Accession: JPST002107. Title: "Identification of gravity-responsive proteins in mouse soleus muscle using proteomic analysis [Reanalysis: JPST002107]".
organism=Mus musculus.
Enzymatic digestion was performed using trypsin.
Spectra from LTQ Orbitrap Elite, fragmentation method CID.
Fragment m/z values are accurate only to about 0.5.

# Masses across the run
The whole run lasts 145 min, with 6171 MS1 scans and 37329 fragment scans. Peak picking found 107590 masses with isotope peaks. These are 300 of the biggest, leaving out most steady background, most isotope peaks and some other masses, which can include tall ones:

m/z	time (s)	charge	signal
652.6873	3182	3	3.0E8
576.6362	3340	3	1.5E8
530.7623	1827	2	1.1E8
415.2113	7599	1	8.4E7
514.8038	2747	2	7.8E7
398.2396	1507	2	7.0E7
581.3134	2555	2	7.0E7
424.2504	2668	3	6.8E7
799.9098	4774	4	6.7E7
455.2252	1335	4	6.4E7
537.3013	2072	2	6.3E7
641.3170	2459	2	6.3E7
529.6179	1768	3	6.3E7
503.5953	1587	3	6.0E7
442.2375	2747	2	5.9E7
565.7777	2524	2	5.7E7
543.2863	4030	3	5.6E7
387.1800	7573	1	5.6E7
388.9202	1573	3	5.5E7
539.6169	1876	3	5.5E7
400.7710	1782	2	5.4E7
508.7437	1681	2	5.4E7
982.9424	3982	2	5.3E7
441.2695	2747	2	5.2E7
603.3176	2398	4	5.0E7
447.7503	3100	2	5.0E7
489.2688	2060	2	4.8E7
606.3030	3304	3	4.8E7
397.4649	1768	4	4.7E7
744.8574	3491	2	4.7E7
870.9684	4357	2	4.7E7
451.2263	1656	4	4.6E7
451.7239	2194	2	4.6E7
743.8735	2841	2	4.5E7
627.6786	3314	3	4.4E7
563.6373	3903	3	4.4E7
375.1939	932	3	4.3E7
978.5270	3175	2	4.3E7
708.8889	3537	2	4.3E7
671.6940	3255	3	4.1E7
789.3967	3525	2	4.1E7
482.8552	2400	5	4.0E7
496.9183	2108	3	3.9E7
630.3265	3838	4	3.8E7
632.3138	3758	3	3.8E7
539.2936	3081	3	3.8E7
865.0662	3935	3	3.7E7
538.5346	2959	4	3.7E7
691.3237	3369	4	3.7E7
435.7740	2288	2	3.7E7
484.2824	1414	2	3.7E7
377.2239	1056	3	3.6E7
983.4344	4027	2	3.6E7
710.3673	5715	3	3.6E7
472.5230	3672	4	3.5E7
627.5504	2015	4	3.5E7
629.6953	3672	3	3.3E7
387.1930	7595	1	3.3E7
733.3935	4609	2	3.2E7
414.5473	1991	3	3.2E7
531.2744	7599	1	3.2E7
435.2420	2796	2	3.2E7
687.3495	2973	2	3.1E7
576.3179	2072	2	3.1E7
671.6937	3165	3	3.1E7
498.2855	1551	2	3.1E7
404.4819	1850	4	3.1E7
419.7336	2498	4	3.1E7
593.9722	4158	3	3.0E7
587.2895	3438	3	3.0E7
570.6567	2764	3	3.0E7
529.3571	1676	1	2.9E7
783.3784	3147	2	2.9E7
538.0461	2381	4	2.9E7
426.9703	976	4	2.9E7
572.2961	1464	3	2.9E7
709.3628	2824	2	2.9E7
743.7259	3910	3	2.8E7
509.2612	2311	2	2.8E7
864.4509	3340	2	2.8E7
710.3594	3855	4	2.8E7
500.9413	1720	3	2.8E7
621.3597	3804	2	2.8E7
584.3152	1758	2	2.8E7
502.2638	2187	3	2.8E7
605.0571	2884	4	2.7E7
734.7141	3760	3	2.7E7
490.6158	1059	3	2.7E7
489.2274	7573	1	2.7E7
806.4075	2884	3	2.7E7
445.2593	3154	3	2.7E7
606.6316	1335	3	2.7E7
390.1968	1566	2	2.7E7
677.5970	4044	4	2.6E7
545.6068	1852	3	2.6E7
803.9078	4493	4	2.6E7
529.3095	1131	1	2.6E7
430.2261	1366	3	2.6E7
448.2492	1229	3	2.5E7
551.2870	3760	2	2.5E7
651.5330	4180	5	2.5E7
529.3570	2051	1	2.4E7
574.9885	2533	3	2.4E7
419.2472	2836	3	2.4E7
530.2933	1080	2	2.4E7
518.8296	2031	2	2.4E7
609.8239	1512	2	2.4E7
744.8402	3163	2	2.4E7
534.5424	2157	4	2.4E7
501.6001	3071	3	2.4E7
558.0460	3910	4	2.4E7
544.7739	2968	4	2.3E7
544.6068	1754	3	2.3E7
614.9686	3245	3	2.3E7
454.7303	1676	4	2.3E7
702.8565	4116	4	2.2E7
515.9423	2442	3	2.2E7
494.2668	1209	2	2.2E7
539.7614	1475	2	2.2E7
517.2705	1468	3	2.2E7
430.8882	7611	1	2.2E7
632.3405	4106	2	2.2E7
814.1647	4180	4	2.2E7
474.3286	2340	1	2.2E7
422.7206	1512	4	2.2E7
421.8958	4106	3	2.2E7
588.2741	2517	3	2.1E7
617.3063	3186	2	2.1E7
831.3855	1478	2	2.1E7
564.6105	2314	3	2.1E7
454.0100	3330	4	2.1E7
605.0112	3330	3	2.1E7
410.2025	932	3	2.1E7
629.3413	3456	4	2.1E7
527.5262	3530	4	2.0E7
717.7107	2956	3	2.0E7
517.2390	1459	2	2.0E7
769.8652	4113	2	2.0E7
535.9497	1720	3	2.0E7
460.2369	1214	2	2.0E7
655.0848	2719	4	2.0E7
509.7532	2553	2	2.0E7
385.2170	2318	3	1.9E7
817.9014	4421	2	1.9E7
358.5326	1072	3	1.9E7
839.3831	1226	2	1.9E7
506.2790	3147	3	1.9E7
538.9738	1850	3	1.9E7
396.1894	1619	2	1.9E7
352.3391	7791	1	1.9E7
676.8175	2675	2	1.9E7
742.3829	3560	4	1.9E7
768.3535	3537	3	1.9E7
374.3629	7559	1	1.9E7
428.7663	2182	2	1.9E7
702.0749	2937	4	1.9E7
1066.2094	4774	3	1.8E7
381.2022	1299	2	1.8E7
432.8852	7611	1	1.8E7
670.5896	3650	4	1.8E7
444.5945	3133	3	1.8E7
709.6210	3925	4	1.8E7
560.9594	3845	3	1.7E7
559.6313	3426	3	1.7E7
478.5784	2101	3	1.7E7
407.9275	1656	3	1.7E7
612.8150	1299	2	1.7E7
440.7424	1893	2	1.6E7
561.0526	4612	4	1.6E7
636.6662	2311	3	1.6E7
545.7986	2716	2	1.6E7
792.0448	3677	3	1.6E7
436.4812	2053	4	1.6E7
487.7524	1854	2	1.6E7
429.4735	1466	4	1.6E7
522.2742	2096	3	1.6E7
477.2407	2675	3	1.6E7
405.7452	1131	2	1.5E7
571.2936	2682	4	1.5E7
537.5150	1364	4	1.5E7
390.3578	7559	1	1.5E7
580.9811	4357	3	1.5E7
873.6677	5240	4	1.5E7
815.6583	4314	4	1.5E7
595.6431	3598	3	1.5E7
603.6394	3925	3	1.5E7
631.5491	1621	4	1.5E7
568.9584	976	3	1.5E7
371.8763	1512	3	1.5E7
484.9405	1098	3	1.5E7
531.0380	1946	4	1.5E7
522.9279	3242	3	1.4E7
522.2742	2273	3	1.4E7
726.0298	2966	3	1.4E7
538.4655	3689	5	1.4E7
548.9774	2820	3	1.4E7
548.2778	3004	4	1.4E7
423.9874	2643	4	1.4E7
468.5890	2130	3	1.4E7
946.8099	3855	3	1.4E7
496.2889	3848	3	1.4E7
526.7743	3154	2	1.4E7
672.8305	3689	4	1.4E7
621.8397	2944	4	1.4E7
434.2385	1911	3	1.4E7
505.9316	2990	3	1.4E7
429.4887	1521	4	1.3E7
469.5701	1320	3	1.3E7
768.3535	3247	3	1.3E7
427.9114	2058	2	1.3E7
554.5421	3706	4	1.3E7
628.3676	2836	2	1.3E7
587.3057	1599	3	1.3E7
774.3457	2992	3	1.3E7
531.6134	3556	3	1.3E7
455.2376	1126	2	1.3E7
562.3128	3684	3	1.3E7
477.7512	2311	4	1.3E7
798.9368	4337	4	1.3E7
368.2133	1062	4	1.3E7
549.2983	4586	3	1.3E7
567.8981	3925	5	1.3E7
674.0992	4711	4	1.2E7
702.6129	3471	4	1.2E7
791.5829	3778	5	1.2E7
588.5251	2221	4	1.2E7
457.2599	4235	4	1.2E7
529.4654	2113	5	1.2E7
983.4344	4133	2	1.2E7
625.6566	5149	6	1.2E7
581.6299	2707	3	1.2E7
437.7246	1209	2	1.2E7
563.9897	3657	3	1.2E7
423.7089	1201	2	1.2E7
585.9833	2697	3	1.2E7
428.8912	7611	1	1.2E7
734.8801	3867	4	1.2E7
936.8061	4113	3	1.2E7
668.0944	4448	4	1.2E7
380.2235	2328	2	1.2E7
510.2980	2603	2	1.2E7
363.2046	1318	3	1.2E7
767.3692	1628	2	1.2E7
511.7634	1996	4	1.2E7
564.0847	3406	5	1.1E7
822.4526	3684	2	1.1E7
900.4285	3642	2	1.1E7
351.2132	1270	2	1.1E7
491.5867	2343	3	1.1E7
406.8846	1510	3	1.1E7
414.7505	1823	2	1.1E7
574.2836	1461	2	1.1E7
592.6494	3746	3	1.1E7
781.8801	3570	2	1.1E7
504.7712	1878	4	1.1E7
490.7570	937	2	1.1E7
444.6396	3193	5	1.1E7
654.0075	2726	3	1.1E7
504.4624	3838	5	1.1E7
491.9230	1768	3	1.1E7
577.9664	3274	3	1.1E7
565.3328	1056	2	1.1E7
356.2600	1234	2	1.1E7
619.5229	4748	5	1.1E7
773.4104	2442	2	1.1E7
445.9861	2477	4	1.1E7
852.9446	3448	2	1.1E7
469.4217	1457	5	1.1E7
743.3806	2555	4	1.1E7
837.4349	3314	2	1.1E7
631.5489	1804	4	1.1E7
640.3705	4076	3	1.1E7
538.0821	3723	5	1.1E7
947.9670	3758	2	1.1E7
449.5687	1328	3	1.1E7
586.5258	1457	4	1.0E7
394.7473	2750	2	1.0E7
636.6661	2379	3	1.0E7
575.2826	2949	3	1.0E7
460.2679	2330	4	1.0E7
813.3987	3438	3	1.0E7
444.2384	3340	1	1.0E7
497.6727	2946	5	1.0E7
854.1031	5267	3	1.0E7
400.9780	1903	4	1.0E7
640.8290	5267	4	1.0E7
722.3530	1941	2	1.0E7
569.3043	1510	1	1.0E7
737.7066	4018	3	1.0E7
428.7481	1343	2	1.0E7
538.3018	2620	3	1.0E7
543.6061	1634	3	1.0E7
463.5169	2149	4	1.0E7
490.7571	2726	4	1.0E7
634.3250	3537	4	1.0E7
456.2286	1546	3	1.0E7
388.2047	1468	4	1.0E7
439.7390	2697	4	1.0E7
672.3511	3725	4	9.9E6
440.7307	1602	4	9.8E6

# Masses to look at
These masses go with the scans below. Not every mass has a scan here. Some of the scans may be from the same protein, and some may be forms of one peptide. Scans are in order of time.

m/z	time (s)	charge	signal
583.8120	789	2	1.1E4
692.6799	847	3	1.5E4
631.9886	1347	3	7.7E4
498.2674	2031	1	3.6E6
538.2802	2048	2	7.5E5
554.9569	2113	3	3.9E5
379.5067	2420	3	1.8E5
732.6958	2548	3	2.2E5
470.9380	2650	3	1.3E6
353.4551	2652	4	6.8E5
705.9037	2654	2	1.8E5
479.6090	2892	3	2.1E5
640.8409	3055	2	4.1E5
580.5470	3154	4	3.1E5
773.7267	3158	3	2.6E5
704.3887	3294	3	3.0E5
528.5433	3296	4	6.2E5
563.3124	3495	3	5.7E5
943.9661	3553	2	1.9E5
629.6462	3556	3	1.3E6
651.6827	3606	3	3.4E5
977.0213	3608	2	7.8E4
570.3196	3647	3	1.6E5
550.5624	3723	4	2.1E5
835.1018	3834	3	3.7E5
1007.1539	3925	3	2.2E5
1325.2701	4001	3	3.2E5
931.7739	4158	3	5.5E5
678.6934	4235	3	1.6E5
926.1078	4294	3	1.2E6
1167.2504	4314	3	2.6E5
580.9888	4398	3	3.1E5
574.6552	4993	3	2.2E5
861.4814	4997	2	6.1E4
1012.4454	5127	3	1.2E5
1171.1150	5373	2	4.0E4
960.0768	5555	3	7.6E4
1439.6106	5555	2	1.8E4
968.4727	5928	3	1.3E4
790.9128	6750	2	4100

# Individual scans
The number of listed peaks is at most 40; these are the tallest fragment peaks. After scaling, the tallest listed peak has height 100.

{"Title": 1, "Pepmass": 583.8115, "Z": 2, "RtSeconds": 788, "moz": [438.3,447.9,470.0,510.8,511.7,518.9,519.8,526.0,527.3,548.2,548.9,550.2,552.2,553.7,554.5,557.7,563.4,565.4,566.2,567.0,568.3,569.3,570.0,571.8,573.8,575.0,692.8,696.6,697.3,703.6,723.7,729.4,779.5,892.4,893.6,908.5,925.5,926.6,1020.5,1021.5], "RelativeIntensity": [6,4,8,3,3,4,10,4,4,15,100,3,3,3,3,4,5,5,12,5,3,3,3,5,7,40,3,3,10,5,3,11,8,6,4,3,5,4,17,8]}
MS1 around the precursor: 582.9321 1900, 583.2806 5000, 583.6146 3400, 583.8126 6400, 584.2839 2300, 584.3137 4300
Interpreted peaks: y3 438.3, y8^2 527.3, precursor-H2O^2 575.0, b6 729.4, b7 892.4, b7 M+1 893.6, y7-NH3 908.5, y7 925.5, y7 M+1 926.6, b8 1020.5, b8 M+1 1021.5
ID: IQSDREYKK
Certainty: 0.50
Lower-ranked matches: LQSDREYKK - 0.50
I/L variants: identical fragment masses.
Source protein: Nebulin (Neb, A0A571BF46)

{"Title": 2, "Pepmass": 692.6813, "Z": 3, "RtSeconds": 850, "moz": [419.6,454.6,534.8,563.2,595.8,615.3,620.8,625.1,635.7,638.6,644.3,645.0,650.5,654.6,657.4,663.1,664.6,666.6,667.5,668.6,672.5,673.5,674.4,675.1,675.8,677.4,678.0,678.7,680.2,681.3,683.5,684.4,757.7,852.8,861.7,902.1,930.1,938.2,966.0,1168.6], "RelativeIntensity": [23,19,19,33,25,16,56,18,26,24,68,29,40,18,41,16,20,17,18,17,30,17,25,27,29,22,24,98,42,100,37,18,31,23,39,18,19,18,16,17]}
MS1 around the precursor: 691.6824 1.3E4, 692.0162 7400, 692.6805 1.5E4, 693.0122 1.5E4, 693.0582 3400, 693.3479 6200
Interpreted peaks: b6^2 419.6, b4 563.2, y12^2 620.8, y17^3 635.7, b17^3 644.3, y6 667.5, y14^2 757.7, b15^2 861.7, b16^2 930.1, y11 1168.6
ID: [Carbamyl]-ERPHHHAGNQTTALQHAK
Certainty: 0.25
Source protein: Nebulin (Neb, A0A571BF46), if the peptide is right

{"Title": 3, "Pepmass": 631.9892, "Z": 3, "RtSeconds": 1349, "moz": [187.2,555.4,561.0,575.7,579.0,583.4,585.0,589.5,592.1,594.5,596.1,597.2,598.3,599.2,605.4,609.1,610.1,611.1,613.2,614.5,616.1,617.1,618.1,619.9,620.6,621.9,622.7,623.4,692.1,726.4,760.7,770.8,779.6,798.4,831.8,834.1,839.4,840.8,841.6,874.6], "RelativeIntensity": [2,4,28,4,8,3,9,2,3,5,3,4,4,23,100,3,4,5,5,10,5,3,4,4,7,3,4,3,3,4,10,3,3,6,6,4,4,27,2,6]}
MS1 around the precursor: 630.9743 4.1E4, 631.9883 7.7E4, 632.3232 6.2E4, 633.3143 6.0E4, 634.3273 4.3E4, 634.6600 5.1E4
Interpreted peaks: y14^3 561.0, y10^2 585.0, y5 597.2, y12^2 692.1, b6 726.4, y13^2 760.7, y14^2 840.8, b15^2 874.6
ID: TIC[Carbamidomethyl]HVDEKAKDIEHAK
Certainty: 0.99
Source protein: Nebulin (Neb, A0A571BF46)

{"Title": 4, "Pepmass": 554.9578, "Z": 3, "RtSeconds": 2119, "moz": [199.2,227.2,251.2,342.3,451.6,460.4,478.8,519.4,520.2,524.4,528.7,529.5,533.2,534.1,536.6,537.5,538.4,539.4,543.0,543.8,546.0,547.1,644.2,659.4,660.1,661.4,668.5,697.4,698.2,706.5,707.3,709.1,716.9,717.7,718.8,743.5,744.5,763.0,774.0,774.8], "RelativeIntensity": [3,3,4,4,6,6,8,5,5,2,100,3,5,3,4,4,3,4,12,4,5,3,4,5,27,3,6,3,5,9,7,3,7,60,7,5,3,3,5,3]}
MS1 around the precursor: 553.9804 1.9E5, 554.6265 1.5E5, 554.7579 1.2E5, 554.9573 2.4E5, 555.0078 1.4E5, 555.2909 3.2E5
Interpreted peaks: nothing assigned
ID: not identified

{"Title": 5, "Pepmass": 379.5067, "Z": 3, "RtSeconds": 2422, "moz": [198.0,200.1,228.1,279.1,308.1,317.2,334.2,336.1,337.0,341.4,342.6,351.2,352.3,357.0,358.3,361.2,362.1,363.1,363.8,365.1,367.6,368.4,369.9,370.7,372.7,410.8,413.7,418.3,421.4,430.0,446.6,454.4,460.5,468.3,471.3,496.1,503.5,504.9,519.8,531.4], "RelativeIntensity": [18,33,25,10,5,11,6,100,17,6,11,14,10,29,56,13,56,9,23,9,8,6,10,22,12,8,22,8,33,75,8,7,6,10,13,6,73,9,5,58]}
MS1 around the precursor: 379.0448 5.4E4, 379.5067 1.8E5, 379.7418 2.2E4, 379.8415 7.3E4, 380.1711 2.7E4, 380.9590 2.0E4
Interpreted peaks: y2-H2O 200.1, b2 279.1, y3 317.2, y8^3 336.1, b6^2 410.8, y7^2 430.0, y4 454.4, b7^2 460.5, y8^2 503.5
ID: MM[Oxidation]WSMHVAK
Certainty: 0.75
Lower-ranked matches: M[Oxidation]MWSMHVAK - 0.20
Localization is not certain.
Source protein: Nebulin (Neb, A0A571BF46)

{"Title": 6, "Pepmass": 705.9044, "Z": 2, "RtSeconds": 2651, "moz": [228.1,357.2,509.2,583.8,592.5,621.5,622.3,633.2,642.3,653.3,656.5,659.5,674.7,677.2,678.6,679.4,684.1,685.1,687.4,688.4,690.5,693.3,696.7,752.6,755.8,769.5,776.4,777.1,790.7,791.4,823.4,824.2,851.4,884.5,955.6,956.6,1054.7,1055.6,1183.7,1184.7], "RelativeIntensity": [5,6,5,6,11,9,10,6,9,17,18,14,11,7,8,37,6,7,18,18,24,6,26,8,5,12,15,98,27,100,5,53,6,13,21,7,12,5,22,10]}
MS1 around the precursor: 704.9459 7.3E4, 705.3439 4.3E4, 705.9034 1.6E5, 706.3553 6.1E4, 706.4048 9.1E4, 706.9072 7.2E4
Interpreted peaks: b3 357.2, y10^2 592.5, y5 622.3, b6 642.3, y11^2 656.5, precursor-H2O^2 696.7, y6-NH3 752.6, y6 769.5, y7 884.5, y8 955.6, y8 M+1 956.6, y9 1054.7, y9 M+1 1055.6, y10 1183.7, y10 M+1 1184.7
ID: VKEVADFKVFTK
Certainty: 0.99
Source protein: Filamin-C (Flnc, Q8VHX6)

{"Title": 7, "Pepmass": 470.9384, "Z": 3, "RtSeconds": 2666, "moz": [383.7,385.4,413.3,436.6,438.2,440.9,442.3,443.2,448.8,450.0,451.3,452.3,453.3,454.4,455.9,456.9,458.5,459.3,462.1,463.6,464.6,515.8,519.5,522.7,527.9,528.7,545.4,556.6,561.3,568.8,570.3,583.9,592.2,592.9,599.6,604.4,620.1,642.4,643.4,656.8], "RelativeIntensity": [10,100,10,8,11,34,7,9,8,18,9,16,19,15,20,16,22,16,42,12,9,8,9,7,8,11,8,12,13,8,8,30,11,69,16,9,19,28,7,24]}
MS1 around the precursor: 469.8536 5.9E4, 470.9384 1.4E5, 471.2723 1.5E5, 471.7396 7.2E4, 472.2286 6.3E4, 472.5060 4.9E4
Interpreted peaks: y6^2 385.4, y9^2 527.9, b6 642.4, b6 M+1 643.4
ID: VKEVADFKVFTK
Certainty: 0.95
Source protein: Filamin-C (Flnc, Q8VHX6)

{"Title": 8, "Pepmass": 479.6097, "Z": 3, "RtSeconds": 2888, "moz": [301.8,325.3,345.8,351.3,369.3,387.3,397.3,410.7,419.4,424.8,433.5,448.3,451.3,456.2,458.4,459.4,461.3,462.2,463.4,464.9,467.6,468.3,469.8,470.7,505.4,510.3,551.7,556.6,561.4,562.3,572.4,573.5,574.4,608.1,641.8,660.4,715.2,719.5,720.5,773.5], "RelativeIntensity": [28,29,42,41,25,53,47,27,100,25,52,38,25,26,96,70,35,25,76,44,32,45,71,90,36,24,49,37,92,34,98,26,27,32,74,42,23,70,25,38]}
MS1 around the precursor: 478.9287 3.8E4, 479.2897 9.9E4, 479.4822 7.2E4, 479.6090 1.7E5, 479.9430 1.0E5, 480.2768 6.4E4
Interpreted peaks: y3-H2O 369.3, y3 387.3, b7^2 433.5, y4 458.4, b4 505.4, y5 572.4, y5 M+1 573.5, y6 719.5, y6 M+1 720.5
ID: RGYKNVFNALVR
Certainty: 0.90
Source protein: Mitochondrial 2-oxoglutarate/malate carrier protein (Slc25a11, Q9CR62)

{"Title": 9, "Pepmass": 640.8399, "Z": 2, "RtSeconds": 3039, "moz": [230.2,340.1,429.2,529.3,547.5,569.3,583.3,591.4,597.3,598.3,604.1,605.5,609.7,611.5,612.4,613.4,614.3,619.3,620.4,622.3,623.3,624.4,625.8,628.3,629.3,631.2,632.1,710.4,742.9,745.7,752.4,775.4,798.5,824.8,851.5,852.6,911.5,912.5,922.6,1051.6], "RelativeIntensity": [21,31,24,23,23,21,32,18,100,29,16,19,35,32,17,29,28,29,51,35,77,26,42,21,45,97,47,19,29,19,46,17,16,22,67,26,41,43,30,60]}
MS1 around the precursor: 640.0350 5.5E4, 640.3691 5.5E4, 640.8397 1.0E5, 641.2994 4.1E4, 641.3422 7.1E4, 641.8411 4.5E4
Interpreted peaks: b2 230.2, b5 529.3, y6 752.4, y7 851.5, y7 M+1 852.6, y8 922.6, y9 1051.6
ID: TQEAVSELIYK
Certainty: 0.99
Source protein: Nebulin (Neb, A0A571BF46)

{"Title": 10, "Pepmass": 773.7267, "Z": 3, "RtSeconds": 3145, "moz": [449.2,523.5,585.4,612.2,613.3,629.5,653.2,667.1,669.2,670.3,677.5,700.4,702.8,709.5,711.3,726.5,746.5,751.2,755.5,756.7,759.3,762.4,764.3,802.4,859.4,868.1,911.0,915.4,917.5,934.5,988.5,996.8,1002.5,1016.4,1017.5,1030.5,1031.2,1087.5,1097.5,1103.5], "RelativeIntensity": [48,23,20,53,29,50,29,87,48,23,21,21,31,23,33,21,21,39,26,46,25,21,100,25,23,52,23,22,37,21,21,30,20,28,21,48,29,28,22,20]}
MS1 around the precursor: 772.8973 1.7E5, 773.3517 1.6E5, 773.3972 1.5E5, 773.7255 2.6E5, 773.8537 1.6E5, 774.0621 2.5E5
Interpreted peaks: y5 585.4, y20^3 726.5, b15^2 759.3, y7 802.4, b17^2 868.1, y8 917.5, y9 988.5, y18^2 996.8, b20^2 1030.5, b21^2 1087.5, y10 1103.5
ID: AAGKGDLKLYAQDADGC[Carbamidomethyl]PIDIK
Certainty: 0.90
Source protein: Filamin-C (Flnc, Q8VHX6)

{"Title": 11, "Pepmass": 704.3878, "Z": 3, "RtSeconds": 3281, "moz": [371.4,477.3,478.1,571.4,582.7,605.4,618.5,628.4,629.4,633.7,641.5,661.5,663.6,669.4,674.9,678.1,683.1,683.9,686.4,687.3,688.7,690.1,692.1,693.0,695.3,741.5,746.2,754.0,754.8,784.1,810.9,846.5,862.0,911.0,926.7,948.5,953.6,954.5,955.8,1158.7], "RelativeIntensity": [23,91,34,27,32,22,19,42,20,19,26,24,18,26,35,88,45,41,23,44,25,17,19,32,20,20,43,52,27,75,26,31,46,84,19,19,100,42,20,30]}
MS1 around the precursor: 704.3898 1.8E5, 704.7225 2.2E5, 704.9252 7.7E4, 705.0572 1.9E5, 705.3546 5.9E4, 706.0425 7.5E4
Interpreted peaks: y6^2 371.4, y8^2 477.3, y10^2 582.7, b5 605.4, y5 628.4, y5 M+1 629.4, y12^2 661.5, y6 741.5, y14^2 754.0, y15^2 810.9, b9 948.5, y8 953.6, y8 M+1 954.5, b11 1158.7
ID: YKEAIGQGTPIPDLPEVKR
Certainty: 0.90
Source protein: Nebulin (Neb, A0A571BF46)

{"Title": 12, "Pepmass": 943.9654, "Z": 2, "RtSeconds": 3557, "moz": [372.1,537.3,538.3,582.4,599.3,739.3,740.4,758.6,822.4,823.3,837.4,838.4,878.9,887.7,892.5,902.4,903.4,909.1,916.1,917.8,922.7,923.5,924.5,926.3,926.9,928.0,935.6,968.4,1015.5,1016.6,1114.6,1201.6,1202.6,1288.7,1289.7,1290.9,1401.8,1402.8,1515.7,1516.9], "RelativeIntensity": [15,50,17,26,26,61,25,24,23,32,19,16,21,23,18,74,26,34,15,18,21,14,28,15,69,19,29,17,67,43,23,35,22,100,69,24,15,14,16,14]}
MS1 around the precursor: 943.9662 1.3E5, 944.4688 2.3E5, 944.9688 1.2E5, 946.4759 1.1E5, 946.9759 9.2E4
Interpreted peaks: b3 372.1, y4 537.3, y4 M+1 538.3, b5-NH3 582.4, b5 599.3, y6 739.3, y6 M+1 740.4, y13^2 758.6, y14^2 823.3, y7 902.4, y7 M+1 903.4, b9-NH3 968.4, y8 1015.5, y8 M+1 1016.6, y9 1114.6, y10 1201.6, y10 M+1 1202.6, y11 1288.7, y11 M+1 1289.7, y12 1401.8, y12 M+1 1402.8, y13 1515.7, y13 M+1 1516.9
ID: NQENISSVLYSDSFRK
Certainty: 0.99
Source protein: Nebulin (Neb, A0A571BF46)

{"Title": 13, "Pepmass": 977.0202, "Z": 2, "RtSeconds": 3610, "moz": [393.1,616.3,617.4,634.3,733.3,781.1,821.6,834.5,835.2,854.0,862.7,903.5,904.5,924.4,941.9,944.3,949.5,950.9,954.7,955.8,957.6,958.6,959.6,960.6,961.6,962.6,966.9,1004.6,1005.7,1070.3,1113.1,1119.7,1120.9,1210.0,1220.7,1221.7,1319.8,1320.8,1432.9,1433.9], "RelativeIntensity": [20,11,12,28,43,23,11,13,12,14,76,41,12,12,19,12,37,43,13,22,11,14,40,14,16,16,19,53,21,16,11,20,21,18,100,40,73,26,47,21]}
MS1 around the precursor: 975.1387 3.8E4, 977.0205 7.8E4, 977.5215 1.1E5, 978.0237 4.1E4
Interpreted peaks: b3 393.1, b5-H2O 616.3, b5-NH3 617.4, b5 634.3, b6 733.3, y14^2 781.1, b7 834.5, y15^2 862.7, y8 903.5, y8 M+1 904.5, b8 949.5, y9 1004.6, y9 M+1 1005.7, y10 1119.7, y11 1220.7, y11 M+1 1221.7, y12 1319.8, y12 M+1 1320.8, y13 1432.9, y13 M+1 1433.9
ID: NDYKLVTDTPVYVQAVK
Certainty: 0.99
Source protein: Nebulin (Neb, A0A571BF46)

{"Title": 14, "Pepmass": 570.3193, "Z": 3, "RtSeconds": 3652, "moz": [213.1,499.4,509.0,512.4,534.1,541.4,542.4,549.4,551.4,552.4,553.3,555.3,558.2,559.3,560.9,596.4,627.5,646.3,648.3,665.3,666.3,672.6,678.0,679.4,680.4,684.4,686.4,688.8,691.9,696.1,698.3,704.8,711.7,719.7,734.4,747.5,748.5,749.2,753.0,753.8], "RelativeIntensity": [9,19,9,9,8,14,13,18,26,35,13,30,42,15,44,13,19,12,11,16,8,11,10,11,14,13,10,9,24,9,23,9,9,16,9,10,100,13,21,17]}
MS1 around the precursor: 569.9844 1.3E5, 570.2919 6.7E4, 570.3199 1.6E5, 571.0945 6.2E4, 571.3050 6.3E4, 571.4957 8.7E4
Interpreted peaks: b2 213.1, b5 552.4, b5 M+1 553.3, y5-NH3 or b10-H2O^2 558.2, b6 665.3, b6 M+1 666.3, y13^2 748.5
ID: DPDSHIVKKINSLNK with an M+1 precursor
Certainty: 0.25
Lower-ranked matches: KVVRQSLSLAEEH[Carbamidomethyl]R - 0.05
More than one peptide fits the precursor and some of the fragments.

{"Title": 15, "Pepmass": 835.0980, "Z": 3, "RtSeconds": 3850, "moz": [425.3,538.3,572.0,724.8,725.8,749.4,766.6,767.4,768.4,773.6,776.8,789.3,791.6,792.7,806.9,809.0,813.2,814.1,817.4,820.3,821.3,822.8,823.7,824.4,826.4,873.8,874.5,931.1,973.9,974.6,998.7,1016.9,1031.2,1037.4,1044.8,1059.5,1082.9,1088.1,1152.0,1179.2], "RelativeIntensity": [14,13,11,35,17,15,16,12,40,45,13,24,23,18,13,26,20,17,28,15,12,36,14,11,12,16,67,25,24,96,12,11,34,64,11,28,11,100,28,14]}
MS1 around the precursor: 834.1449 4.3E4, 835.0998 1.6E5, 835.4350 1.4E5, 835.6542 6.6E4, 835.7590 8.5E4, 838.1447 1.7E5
Interpreted peaks: b6-H2O 425.3, b7-H2O 538.3, y13^2 724.8, y6-NH3 or y22^3 749.4, y23^3 768.4, y14^2 789.3, b18^2 813.2, y16^2 874.5, y17^2 931.1, y18^2 974.6, y19^2 1031.2, y20^2 1059.5, y21^2 1088.1, y23^2 1152.0
ID: EAGAGGLSIAVEGPSKAEIAFEDR[Deamidated]K
Certainty: 0.50
Source protein: Filamin-C (Flnc, Q8VHX6), if the peptide is right

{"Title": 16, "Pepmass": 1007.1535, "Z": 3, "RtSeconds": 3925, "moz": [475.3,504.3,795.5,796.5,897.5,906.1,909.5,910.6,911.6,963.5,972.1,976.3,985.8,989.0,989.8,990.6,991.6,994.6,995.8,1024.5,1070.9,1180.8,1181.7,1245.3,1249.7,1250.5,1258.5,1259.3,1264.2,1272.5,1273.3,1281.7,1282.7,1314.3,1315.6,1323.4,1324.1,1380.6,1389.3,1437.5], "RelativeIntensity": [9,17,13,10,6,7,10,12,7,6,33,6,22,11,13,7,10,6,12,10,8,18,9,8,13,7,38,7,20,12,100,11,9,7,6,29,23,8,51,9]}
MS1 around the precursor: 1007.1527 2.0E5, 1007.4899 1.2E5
Interpreted peaks: b4 475.3, y4 504.3, y7 795.5, y16^2 906.1, y8 909.5, b18-H2O^2 989.0, y9 1024.5, y19^2 1070.9, y21^2 or b22-H2O^2 1180.8, b23^2 1258.5, y23^2 1272.5, y12 1281.7, y12 M+1 1282.7, y24-H2O^2 1314.3, y24^2 1323.4
ID: NKMTPSGYTLDQC[Carbamidomethyl]IQTGVDNPGHPFIK with an M+1 precursor
Certainty: 0.20
Lower-ranked matches: NKMTPSGYTLDQ[Deamidated]C[Carbamidomethyl]IQTGVDNPGHPFIK - 0.15; NKMTPSGYTLDQC[Carbamidomethyl]IQ[Deamidated]TGVDNPGHPFIK - 0.15; NKMTPSGYTLDQC[Carbamidomethyl]IQTGVDN[Deamidated]PGHPFIK - 0.15
Source protein: Creatine kinase S-type, mitochondrial (Ckmt2, Q6P8J7), if the peptide is right

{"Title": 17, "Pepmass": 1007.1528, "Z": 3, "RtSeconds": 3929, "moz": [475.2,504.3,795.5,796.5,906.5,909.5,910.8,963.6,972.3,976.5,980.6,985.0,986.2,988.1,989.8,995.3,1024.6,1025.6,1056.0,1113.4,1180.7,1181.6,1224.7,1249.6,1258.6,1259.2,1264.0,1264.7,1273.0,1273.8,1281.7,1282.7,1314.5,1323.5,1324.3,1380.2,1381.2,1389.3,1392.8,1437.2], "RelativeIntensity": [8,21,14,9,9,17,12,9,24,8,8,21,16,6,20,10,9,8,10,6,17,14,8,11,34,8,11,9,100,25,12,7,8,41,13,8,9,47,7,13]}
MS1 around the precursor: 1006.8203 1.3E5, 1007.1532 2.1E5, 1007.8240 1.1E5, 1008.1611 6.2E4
Interpreted peaks: b4 475.2, y4 504.3, y7 795.5, y7 M+1 796.5, y16^2 906.5, y8 909.5, b9 980.6, y9 1024.6, b19^2 1056.0, b20^2 1113.4, y11 1180.7, y11 M+1 1181.6, y22^2 1224.7, b23-H2O^2 1249.6, b23^2 1258.6, y23^2 1273.0, y12 1281.7, y12 M+1 1282.7, y24-H2O^2 1314.5, y24^2 1323.5, y25-H2O^2 1380.2, y25^2 1389.3, y13-NH3 1392.8, b26^2 1437.2
ID: NKMTPSGYTLDQ[Deamidated]C[Carbamidomethyl]IQTGVDNPGHPFIK
Certainty: 0.40
Lower-ranked matches: NKMTPSGYTLDQC[Carbamidomethyl]IQ[Deamidated]TGVDNPGHPFIK - 0.35; NKMTPSGYTLDQC[Carbamidomethyl]IQTGVDN[Deamidated]PGHPFIK - 0.15
Localization is not certain.
Source protein: Creatine kinase S-type, mitochondrial (Ckmt2, Q6P8J7)

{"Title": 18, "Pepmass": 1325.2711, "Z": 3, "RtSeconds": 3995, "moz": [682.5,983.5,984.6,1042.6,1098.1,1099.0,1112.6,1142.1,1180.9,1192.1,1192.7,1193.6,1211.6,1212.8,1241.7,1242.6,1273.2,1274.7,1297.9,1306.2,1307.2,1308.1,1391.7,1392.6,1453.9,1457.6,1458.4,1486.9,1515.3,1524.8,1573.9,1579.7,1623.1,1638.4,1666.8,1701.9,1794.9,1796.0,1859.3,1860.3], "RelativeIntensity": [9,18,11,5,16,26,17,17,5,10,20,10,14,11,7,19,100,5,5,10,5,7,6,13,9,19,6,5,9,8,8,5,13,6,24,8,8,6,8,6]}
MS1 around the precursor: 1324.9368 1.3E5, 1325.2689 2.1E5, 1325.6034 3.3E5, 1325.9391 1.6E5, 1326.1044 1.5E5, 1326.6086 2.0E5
Interpreted peaks: y6 682.5, y9 983.5, y9 M+1 984.6, b10-H2O 1042.6, y21^2 1098.1, y10 1112.6, y23^2 1192.1, y11 1211.6, y11 M+1 1212.8, y24^2 1241.7, b12-H2O 1274.7, y25^2 1306.2, y27^2 1392.6, y13 1453.9, y28^2 1457.6, y29^2 1515.3, y14 1524.8, y31^2 1623.1, y33^2 1701.9, y35^2 1794.9, y36^2 1859.3
ID: QQEGEASSQDMTAQ[Deamidated]VTSPSGKTEAAEIVEGEDSAYSVR
Certainty: 0.45
Lower-ranked matches: QQEGEASSQDMTAQVTSPSGKTEAAEIVEGEDSAYSVR with an M+1 precursor - 0.30
The extra dalton could be deamidation or an isotope peak.
Source protein: Filamin-C (Flnc, Q8VHX6), if the peptide is right

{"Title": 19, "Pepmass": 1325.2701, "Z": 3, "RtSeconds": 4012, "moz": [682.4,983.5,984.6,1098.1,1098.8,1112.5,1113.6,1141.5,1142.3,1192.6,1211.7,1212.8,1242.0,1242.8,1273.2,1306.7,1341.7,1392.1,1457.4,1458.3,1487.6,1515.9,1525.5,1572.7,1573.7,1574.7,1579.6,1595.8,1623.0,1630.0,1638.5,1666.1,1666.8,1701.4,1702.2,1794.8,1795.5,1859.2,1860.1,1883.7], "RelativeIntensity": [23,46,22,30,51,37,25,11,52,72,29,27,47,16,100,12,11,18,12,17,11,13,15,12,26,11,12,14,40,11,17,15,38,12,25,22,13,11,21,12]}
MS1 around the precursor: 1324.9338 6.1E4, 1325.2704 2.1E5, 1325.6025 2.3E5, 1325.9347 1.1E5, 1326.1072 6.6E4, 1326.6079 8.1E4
Interpreted peaks: y6 682.4, y9 983.5, y9 M+1 984.6, y21^2 1098.1, y10 1112.5, y10 M+1 1113.6, y22^2 1141.5, y11 1211.7, y11 M+1 1212.8, y24^2 1242.0, y26^2 1341.7, y27^2 1392.1, b15-H2O 1573.7, y30^2 1579.6, y15 1595.8, y31^2 1623.0, y32^2 1666.1, y33^2 1702.2, y35^2 1794.8, y36^2 1859.2
ID: QQEGEASSQDMTAQ[Deamidated]VTSPSGKTEAAEIVEGEDSAYSVR
Certainty: 0.25
Source protein: Filamin-C (Flnc, Q8VHX6), if the peptide is right

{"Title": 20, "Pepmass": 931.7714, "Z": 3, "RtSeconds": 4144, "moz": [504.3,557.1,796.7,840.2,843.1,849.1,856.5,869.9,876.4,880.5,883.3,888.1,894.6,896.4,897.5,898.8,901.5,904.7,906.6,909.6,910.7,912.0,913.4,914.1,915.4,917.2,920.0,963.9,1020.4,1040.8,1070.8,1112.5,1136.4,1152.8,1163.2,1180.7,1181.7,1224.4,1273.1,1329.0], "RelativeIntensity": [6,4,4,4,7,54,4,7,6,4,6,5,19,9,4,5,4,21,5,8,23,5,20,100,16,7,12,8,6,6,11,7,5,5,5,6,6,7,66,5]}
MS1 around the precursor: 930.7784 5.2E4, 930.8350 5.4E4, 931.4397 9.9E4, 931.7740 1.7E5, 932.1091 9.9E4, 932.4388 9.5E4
Interpreted peaks: y4 504.3, y23^3 849.1, y16^2 906.6, y8 910.7, y17^2 963.9, y19^2 1070.8, y20^2 1152.8, y23^2 1273.1
ID: M[Oxidation]TPSGYTLDQC[Carbamidomethyl]IQTGVDN[Deamidated]PGHPFIK
Certainty: 0.55
Lower-ranked matches: M[Oxidation]TPSGYTLDQC[Carbamidomethyl]IQ[Deamidated]TGVDNPGHPFIK - 0.15; M[Oxidation]TPSGYTLDQ[Deamidated]C[Carbamidomethyl]IQTGVDNPGHPFIK - 0.15
Localization is not certain.
Source protein: Creatine kinase S-type, mitochondrial (Ckmt2, Q6P8J7), if the peptide is right

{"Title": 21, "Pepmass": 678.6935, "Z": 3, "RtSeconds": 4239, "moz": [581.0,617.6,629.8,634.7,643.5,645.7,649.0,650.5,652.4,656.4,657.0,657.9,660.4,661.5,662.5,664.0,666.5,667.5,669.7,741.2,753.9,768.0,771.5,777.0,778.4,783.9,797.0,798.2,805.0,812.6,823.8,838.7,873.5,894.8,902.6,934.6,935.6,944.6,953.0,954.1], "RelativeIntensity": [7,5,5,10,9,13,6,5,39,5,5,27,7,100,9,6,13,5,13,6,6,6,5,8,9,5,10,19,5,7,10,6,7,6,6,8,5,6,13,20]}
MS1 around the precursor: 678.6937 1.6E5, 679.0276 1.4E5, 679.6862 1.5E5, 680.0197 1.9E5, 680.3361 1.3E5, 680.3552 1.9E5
Interpreted peaks: y5 643.5, y10^2 645.7, y6 771.5, b14^2 797.0, b8 873.5, y15^2 902.6, y7 934.6, y7 M+1 935.6, y16^2 953.0
ID: KTQEAVSELIYKSDFFK with an M+1 precursor
Certainty: 0.99
Source protein: Nebulin (Neb, A0A571BF46)

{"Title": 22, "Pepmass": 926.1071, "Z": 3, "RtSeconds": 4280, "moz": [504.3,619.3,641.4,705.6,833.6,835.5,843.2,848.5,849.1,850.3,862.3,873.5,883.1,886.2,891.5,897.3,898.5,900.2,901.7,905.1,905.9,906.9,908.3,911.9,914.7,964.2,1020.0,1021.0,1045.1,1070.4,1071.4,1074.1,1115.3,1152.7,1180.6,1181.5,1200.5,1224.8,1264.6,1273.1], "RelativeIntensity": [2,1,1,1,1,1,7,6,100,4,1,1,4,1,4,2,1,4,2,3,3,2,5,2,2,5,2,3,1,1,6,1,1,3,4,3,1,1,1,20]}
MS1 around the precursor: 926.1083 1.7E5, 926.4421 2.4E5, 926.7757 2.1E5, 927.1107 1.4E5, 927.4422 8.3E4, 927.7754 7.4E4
Interpreted peaks: y23^3 849.1, y8-H2O 891.5, y16^2 905.9, y18^2 1020.0
ID: MTPSGYTLDQC[Carbamidomethyl]IQTGVDNPGHPFIK
Certainty: 0.90
Source protein: Creatine kinase S-type, mitochondrial (Ckmt2, Q6P8J7)

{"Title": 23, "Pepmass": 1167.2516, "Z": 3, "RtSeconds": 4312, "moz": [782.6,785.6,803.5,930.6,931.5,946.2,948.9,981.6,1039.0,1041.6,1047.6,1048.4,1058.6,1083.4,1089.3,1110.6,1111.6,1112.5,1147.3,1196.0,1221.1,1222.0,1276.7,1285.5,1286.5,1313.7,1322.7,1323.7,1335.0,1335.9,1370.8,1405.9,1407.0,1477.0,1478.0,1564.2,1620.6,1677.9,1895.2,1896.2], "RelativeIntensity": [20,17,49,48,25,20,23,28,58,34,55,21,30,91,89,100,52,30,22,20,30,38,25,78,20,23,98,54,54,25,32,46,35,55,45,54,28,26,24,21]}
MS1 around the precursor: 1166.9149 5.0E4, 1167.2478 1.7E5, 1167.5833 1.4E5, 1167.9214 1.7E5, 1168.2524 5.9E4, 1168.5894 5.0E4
Interpreted peaks: nothing assigned
ID: no confident match

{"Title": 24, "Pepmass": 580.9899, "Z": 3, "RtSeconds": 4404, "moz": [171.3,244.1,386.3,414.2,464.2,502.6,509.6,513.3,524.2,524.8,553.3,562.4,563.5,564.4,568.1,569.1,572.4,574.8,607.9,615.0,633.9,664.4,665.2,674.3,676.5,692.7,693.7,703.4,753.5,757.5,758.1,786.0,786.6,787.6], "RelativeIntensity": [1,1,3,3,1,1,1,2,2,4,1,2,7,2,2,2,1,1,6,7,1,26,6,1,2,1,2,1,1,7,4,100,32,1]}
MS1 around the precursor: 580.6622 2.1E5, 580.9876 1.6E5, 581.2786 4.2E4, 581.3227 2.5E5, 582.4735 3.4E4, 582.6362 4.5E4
Interpreted peaks: a4 386.3, b4 414.2, y11^2 615.0, y12^2 664.4, y13^2 757.5, y14^2 786.0
ID: GIGWVPIDSLEVEKAK
Certainty: 0.90
Source protein: Nebulin (Neb, A0A571BF46)

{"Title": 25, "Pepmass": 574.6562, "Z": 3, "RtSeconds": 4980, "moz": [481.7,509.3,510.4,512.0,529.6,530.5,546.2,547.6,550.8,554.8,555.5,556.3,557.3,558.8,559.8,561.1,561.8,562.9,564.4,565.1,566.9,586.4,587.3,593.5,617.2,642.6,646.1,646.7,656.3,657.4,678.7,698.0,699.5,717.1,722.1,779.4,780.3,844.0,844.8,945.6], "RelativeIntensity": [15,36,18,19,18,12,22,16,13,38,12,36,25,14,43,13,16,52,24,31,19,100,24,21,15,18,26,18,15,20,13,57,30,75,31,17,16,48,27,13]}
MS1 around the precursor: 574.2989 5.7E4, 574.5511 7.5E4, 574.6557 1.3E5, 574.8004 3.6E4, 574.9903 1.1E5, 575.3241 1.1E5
Interpreted peaks: y6 586.4, y6 M+1 587.3, b12^2 646.7, y7 699.5, y9 945.6
ID: TKYTSPVDMLGVVLAK
Certainty: 0.90
Source protein: Nebulin (Neb, A0A571BF46)

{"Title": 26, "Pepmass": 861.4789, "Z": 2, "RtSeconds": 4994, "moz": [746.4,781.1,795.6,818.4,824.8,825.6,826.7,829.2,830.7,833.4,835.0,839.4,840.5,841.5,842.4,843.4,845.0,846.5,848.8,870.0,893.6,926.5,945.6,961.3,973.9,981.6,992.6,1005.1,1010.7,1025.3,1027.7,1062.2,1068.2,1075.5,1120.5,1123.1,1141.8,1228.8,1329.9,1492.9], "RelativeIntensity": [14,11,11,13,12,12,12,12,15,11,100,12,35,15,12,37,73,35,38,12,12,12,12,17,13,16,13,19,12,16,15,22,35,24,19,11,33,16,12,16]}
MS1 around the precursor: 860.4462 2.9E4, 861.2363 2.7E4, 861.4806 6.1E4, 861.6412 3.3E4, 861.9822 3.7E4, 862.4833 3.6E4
Interpreted peaks: y8 830.7, y9 945.6, y10-NH3 1027.7, y11 1141.8, y12 1228.8, y13 1329.9, y14 1492.9
ID: TKYTSPVDMLGVVLAK
Certainty: 0.90
Source protein: Nebulin (Neb, A0A571BF46)

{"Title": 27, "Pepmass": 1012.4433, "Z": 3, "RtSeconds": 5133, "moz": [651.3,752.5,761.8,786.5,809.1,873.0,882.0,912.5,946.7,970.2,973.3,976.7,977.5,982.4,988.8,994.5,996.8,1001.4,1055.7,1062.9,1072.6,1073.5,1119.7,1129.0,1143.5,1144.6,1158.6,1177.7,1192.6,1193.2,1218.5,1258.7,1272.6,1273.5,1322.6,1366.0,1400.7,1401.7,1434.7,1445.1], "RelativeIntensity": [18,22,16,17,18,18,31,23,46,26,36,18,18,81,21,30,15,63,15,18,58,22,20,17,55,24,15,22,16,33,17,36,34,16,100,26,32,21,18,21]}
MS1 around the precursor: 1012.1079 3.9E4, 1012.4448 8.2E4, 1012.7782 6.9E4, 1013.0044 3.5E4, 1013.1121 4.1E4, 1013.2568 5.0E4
Interpreted peaks: nothing assigned
ID: no reliable match

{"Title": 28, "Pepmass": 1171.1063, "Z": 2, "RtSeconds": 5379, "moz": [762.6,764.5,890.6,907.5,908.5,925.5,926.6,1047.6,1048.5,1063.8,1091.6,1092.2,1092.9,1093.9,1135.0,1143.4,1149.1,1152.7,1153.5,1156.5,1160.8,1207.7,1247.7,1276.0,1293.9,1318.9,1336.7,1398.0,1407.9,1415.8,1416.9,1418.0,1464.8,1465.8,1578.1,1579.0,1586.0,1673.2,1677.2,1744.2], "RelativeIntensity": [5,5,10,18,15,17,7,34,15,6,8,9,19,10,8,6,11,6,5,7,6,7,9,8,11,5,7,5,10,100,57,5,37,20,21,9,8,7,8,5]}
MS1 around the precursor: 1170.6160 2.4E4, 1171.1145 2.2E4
Interpreted peaks: b11-H2O 907.5, b11 925.5, b11 M+1 926.6, y9 1047.6, y9 M+1 1048.5, y22^2 1091.6, y23^2 1135.0, a14 1152.7, y10 1160.8, y11 1247.7, b15 1293.9, y12 1318.9, y13-H2O 1398.0, y13 1415.8, y13 M+1 1416.9, y15 1586.0, y16 1673.2, y17 1744.2
ID: ASGPGLNASGIPASLPVEFTIDAR with an M+1 precursor
Certainty: 0.30
Lower-ranked matches: ASGPGLN[Deamidated]ASGIPASLPVEFTIDAR - 0.10
Source protein: Filamin-C (Flnc, Q8VHX6), if the peptide is right

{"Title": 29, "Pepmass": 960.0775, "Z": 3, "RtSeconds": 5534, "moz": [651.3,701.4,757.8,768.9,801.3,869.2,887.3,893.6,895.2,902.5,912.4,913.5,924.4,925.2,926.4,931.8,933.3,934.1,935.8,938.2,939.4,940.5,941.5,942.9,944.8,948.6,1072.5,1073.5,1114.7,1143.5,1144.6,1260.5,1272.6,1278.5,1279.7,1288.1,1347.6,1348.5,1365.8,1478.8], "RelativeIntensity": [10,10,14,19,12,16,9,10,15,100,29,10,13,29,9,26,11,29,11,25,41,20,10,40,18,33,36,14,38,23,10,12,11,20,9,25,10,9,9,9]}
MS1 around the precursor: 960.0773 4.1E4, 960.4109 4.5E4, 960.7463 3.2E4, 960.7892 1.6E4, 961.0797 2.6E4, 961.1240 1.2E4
Interpreted peaks: y6 651.3, y14^2 757.8, y15^2 801.3, b10-H2O 869.2, b10 887.3, y8 912.4, y8 M+1 913.5, y17^2 939.4, y9 1072.5, y9 M+1 1073.5, b22^2 1114.7, y10 1143.5, y10 M+1 1144.6, b13-H2O 1260.5, y11 1272.6, b13 1278.5, b13 M+1 1279.7
ID: GTGGDSGPEEDYLSLGAEAC[Carbamidomethyl]NFMQSSAK
Certainty: 0.90
Source protein: Synaptopodin-2 (Synpo2, Q91YE8)

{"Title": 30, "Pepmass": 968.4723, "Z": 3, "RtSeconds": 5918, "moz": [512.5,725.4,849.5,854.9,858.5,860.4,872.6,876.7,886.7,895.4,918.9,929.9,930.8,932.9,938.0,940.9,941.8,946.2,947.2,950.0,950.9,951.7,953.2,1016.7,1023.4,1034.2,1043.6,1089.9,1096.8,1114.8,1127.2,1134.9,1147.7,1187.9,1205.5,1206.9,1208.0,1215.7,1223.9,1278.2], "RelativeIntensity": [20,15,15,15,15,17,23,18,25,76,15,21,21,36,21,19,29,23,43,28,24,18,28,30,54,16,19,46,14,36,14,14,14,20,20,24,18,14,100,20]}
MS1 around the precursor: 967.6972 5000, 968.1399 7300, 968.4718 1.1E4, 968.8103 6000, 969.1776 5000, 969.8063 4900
Interpreted peaks: y4 512.5, b16^2 849.5, y7 858.5, b9 872.6, y15^2 895.4, y17^2 1016.7, b19^2 1023.4, y9 1043.6, y18^2 1089.9, b11-H2O 1096.8, b11 1114.8, b22-H2O^2 1187.9, y10 1206.9, y10 M+1 1208.0, y21^2 1223.9, b23^2 1278.2
ID: LAAAMPVAFLEPELN[Deamidated]EYNAC[Carbamidomethyl]SVYTTK
Certainty: 0.80
Source protein: Ryanodine receptor 1 (Ryr1, E9PZQ0), if the peptide is right

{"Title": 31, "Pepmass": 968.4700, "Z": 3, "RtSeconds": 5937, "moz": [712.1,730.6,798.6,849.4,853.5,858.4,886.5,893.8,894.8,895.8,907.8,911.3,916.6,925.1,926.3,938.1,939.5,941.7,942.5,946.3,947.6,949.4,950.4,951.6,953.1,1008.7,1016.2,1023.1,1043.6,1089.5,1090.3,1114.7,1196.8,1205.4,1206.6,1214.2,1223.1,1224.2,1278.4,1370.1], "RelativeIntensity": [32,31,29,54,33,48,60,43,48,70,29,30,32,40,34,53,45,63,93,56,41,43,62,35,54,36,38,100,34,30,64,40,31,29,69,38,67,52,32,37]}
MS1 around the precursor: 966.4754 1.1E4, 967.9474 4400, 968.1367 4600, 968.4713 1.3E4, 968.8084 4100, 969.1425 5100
Interpreted peaks: b16^2 849.4, y7 858.4, y15^2 894.8, y17^2 1016.2, b19^2 1023.1, y9 1043.6, y18^2 1089.5, b11 1114.7, y10 1206.6, y21^2 1223.1
ID: LAAAMPVAFLEPELNEYNAC[Carbamidomethyl]SVYTTK with an M+1 precursor
Certainty: 0.50
Source protein: Ryanodine receptor 1 (Ryr1, E9PZQ0), if the peptide is right

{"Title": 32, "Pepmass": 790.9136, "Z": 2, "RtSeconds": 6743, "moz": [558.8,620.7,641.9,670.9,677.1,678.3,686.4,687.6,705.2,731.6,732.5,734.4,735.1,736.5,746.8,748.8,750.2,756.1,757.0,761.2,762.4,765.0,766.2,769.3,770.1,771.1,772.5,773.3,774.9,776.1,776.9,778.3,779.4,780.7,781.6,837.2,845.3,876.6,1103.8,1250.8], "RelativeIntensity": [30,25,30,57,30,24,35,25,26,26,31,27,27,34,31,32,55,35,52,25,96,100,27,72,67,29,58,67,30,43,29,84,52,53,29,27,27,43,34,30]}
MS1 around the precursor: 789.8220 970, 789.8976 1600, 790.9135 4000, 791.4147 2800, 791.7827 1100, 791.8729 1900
Interpreted peaks: y10 1103.8, b11 1250.8
ID: [Carbamyl]-FTSVTDSLEQVLAK
Certainty: 0.35
Source protein: Nebulin (Neb, A0A571BF46), if the peptide is right

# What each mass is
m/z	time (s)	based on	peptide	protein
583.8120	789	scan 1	IQSDREYKK (I or L uncertain)	Neb
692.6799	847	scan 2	[Carbamyl]-ERPHHHAGNQTTALQHAK (only a guess)	Neb, if the peptide is right
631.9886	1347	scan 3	TIC[Carbamidomethyl]HVDEKAKDIEHAK	Neb
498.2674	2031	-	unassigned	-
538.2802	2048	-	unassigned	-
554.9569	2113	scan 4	unassigned	-
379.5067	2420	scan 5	MM[Oxidation]WSMHVAK (site uncertain)	Neb
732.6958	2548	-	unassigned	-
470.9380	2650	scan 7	VKEVADFKVFTK	Flnc
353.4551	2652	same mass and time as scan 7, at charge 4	VKEVADFKVFTK	Flnc
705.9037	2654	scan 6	VKEVADFKVFTK	Flnc
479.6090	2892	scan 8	RGYKNVFNALVR	Slc25a11
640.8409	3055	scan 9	TQEAVSELIYK	Neb
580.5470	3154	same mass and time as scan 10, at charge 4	AAGKGDLKLYAQDADGC[Carbamidomethyl]PIDIK	Flnc
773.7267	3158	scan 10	AAGKGDLKLYAQDADGC[Carbamidomethyl]PIDIK	Flnc
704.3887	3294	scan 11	YKEAIGQGTPIPDLPEVKR	Neb
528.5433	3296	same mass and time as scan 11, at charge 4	YKEAIGQGTPIPDLPEVKR	Neb
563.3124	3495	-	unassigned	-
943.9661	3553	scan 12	NQENISSVLYSDSFRK	Neb
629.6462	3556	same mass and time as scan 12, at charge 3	NQENISSVLYSDSFRK	Neb
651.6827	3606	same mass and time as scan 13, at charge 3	NDYKLVTDTPVYVQAVK	Neb
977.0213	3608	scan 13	NDYKLVTDTPVYVQAVK	Neb
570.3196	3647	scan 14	DPDSHIVKKINSLNK with an M+1 precursor (only a guess)	-
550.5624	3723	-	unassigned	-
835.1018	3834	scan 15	EAGAGGLSIAVEGPSKAEIAFEDR[Deamidated]K (uncertain)	Flnc, if the peptide is right
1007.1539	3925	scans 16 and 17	NKMTPSGYTLDQ[Deamidated]C[Carbamidomethyl]IQTGVDNPGHPFIK (site uncertain)	Ckmt2
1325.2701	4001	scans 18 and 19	QQEGEASSQDMTAQ[Deamidated]VTSPSGKTEAAEIVEGEDSAYSVR (only a guess)	Flnc, if the peptide is right
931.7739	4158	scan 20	M[Oxidation]TPSGYTLDQC[Carbamidomethyl]IQTGVDN[Deamidated]PGHPFIK (uncertain)	Ckmt2, if the peptide is right
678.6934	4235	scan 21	KTQEAVSELIYKSDFFK with an M+1 precursor	Neb
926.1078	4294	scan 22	MTPSGYTLDQC[Carbamidomethyl]IQTGVDNPGHPFIK	Ckmt2
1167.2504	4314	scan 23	unassigned	-
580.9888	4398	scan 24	GIGWVPIDSLEVEKAK	Neb
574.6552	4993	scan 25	TKYTSPVDMLGVVLAK	Neb
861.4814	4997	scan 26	TKYTSPVDMLGVVLAK	Neb
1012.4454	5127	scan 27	unassigned	-
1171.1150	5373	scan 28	ASGPGLNASGIPASLPVEFTIDAR with an M+1 precursor (only a guess)	Flnc, if the peptide is right
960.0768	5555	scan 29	GTGGDSGPEEDYLSLGAEAC[Carbamidomethyl]NFMQSSAK	Synpo2
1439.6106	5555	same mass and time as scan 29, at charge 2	GTGGDSGPEEDYLSLGAEAC[Carbamidomethyl]NFMQSSAK	Synpo2
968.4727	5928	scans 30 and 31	LAAAMPVAFLEPELN[Deamidated]EYNAC[Carbamidomethyl]SVYTTK (uncertain)	Ryr1, if the peptide is right
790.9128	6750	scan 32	[Carbamyl]-FTSVTDSLEQVLAK (only a guess)	Neb, if the peptide is right

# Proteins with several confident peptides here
- Scans 1, 3, 5, 9, 11, 12, 13, 21, 24, 25 and 26: 10 peptides of Nebulin (Neb, A0A571BF46). These scans cover residues 141-156, 1115-1123, 1685-1700, 2350-2365, 2569-2577, 5612-5628, 5770-5786, 6909-6927 and 7210-7225 of its 7488 residues. Scans 2 and 32 may belong here too.
- Scans 6, 7 and 10: 2 peptides of Filamin-C (Flnc, Q8VHX6). These scans cover residues 492-503 and 697-718 of its 2726 residues. Scans 15, 18, 19 and 28 may belong here too.
- Scans 17 and 22: 2 peptides of Creatine kinase S-type, mitochondrial (Ckmt2, Q6P8J7). These scans cover residues 78-104 of its 419 residues. Scans 16 and 20 may belong here too.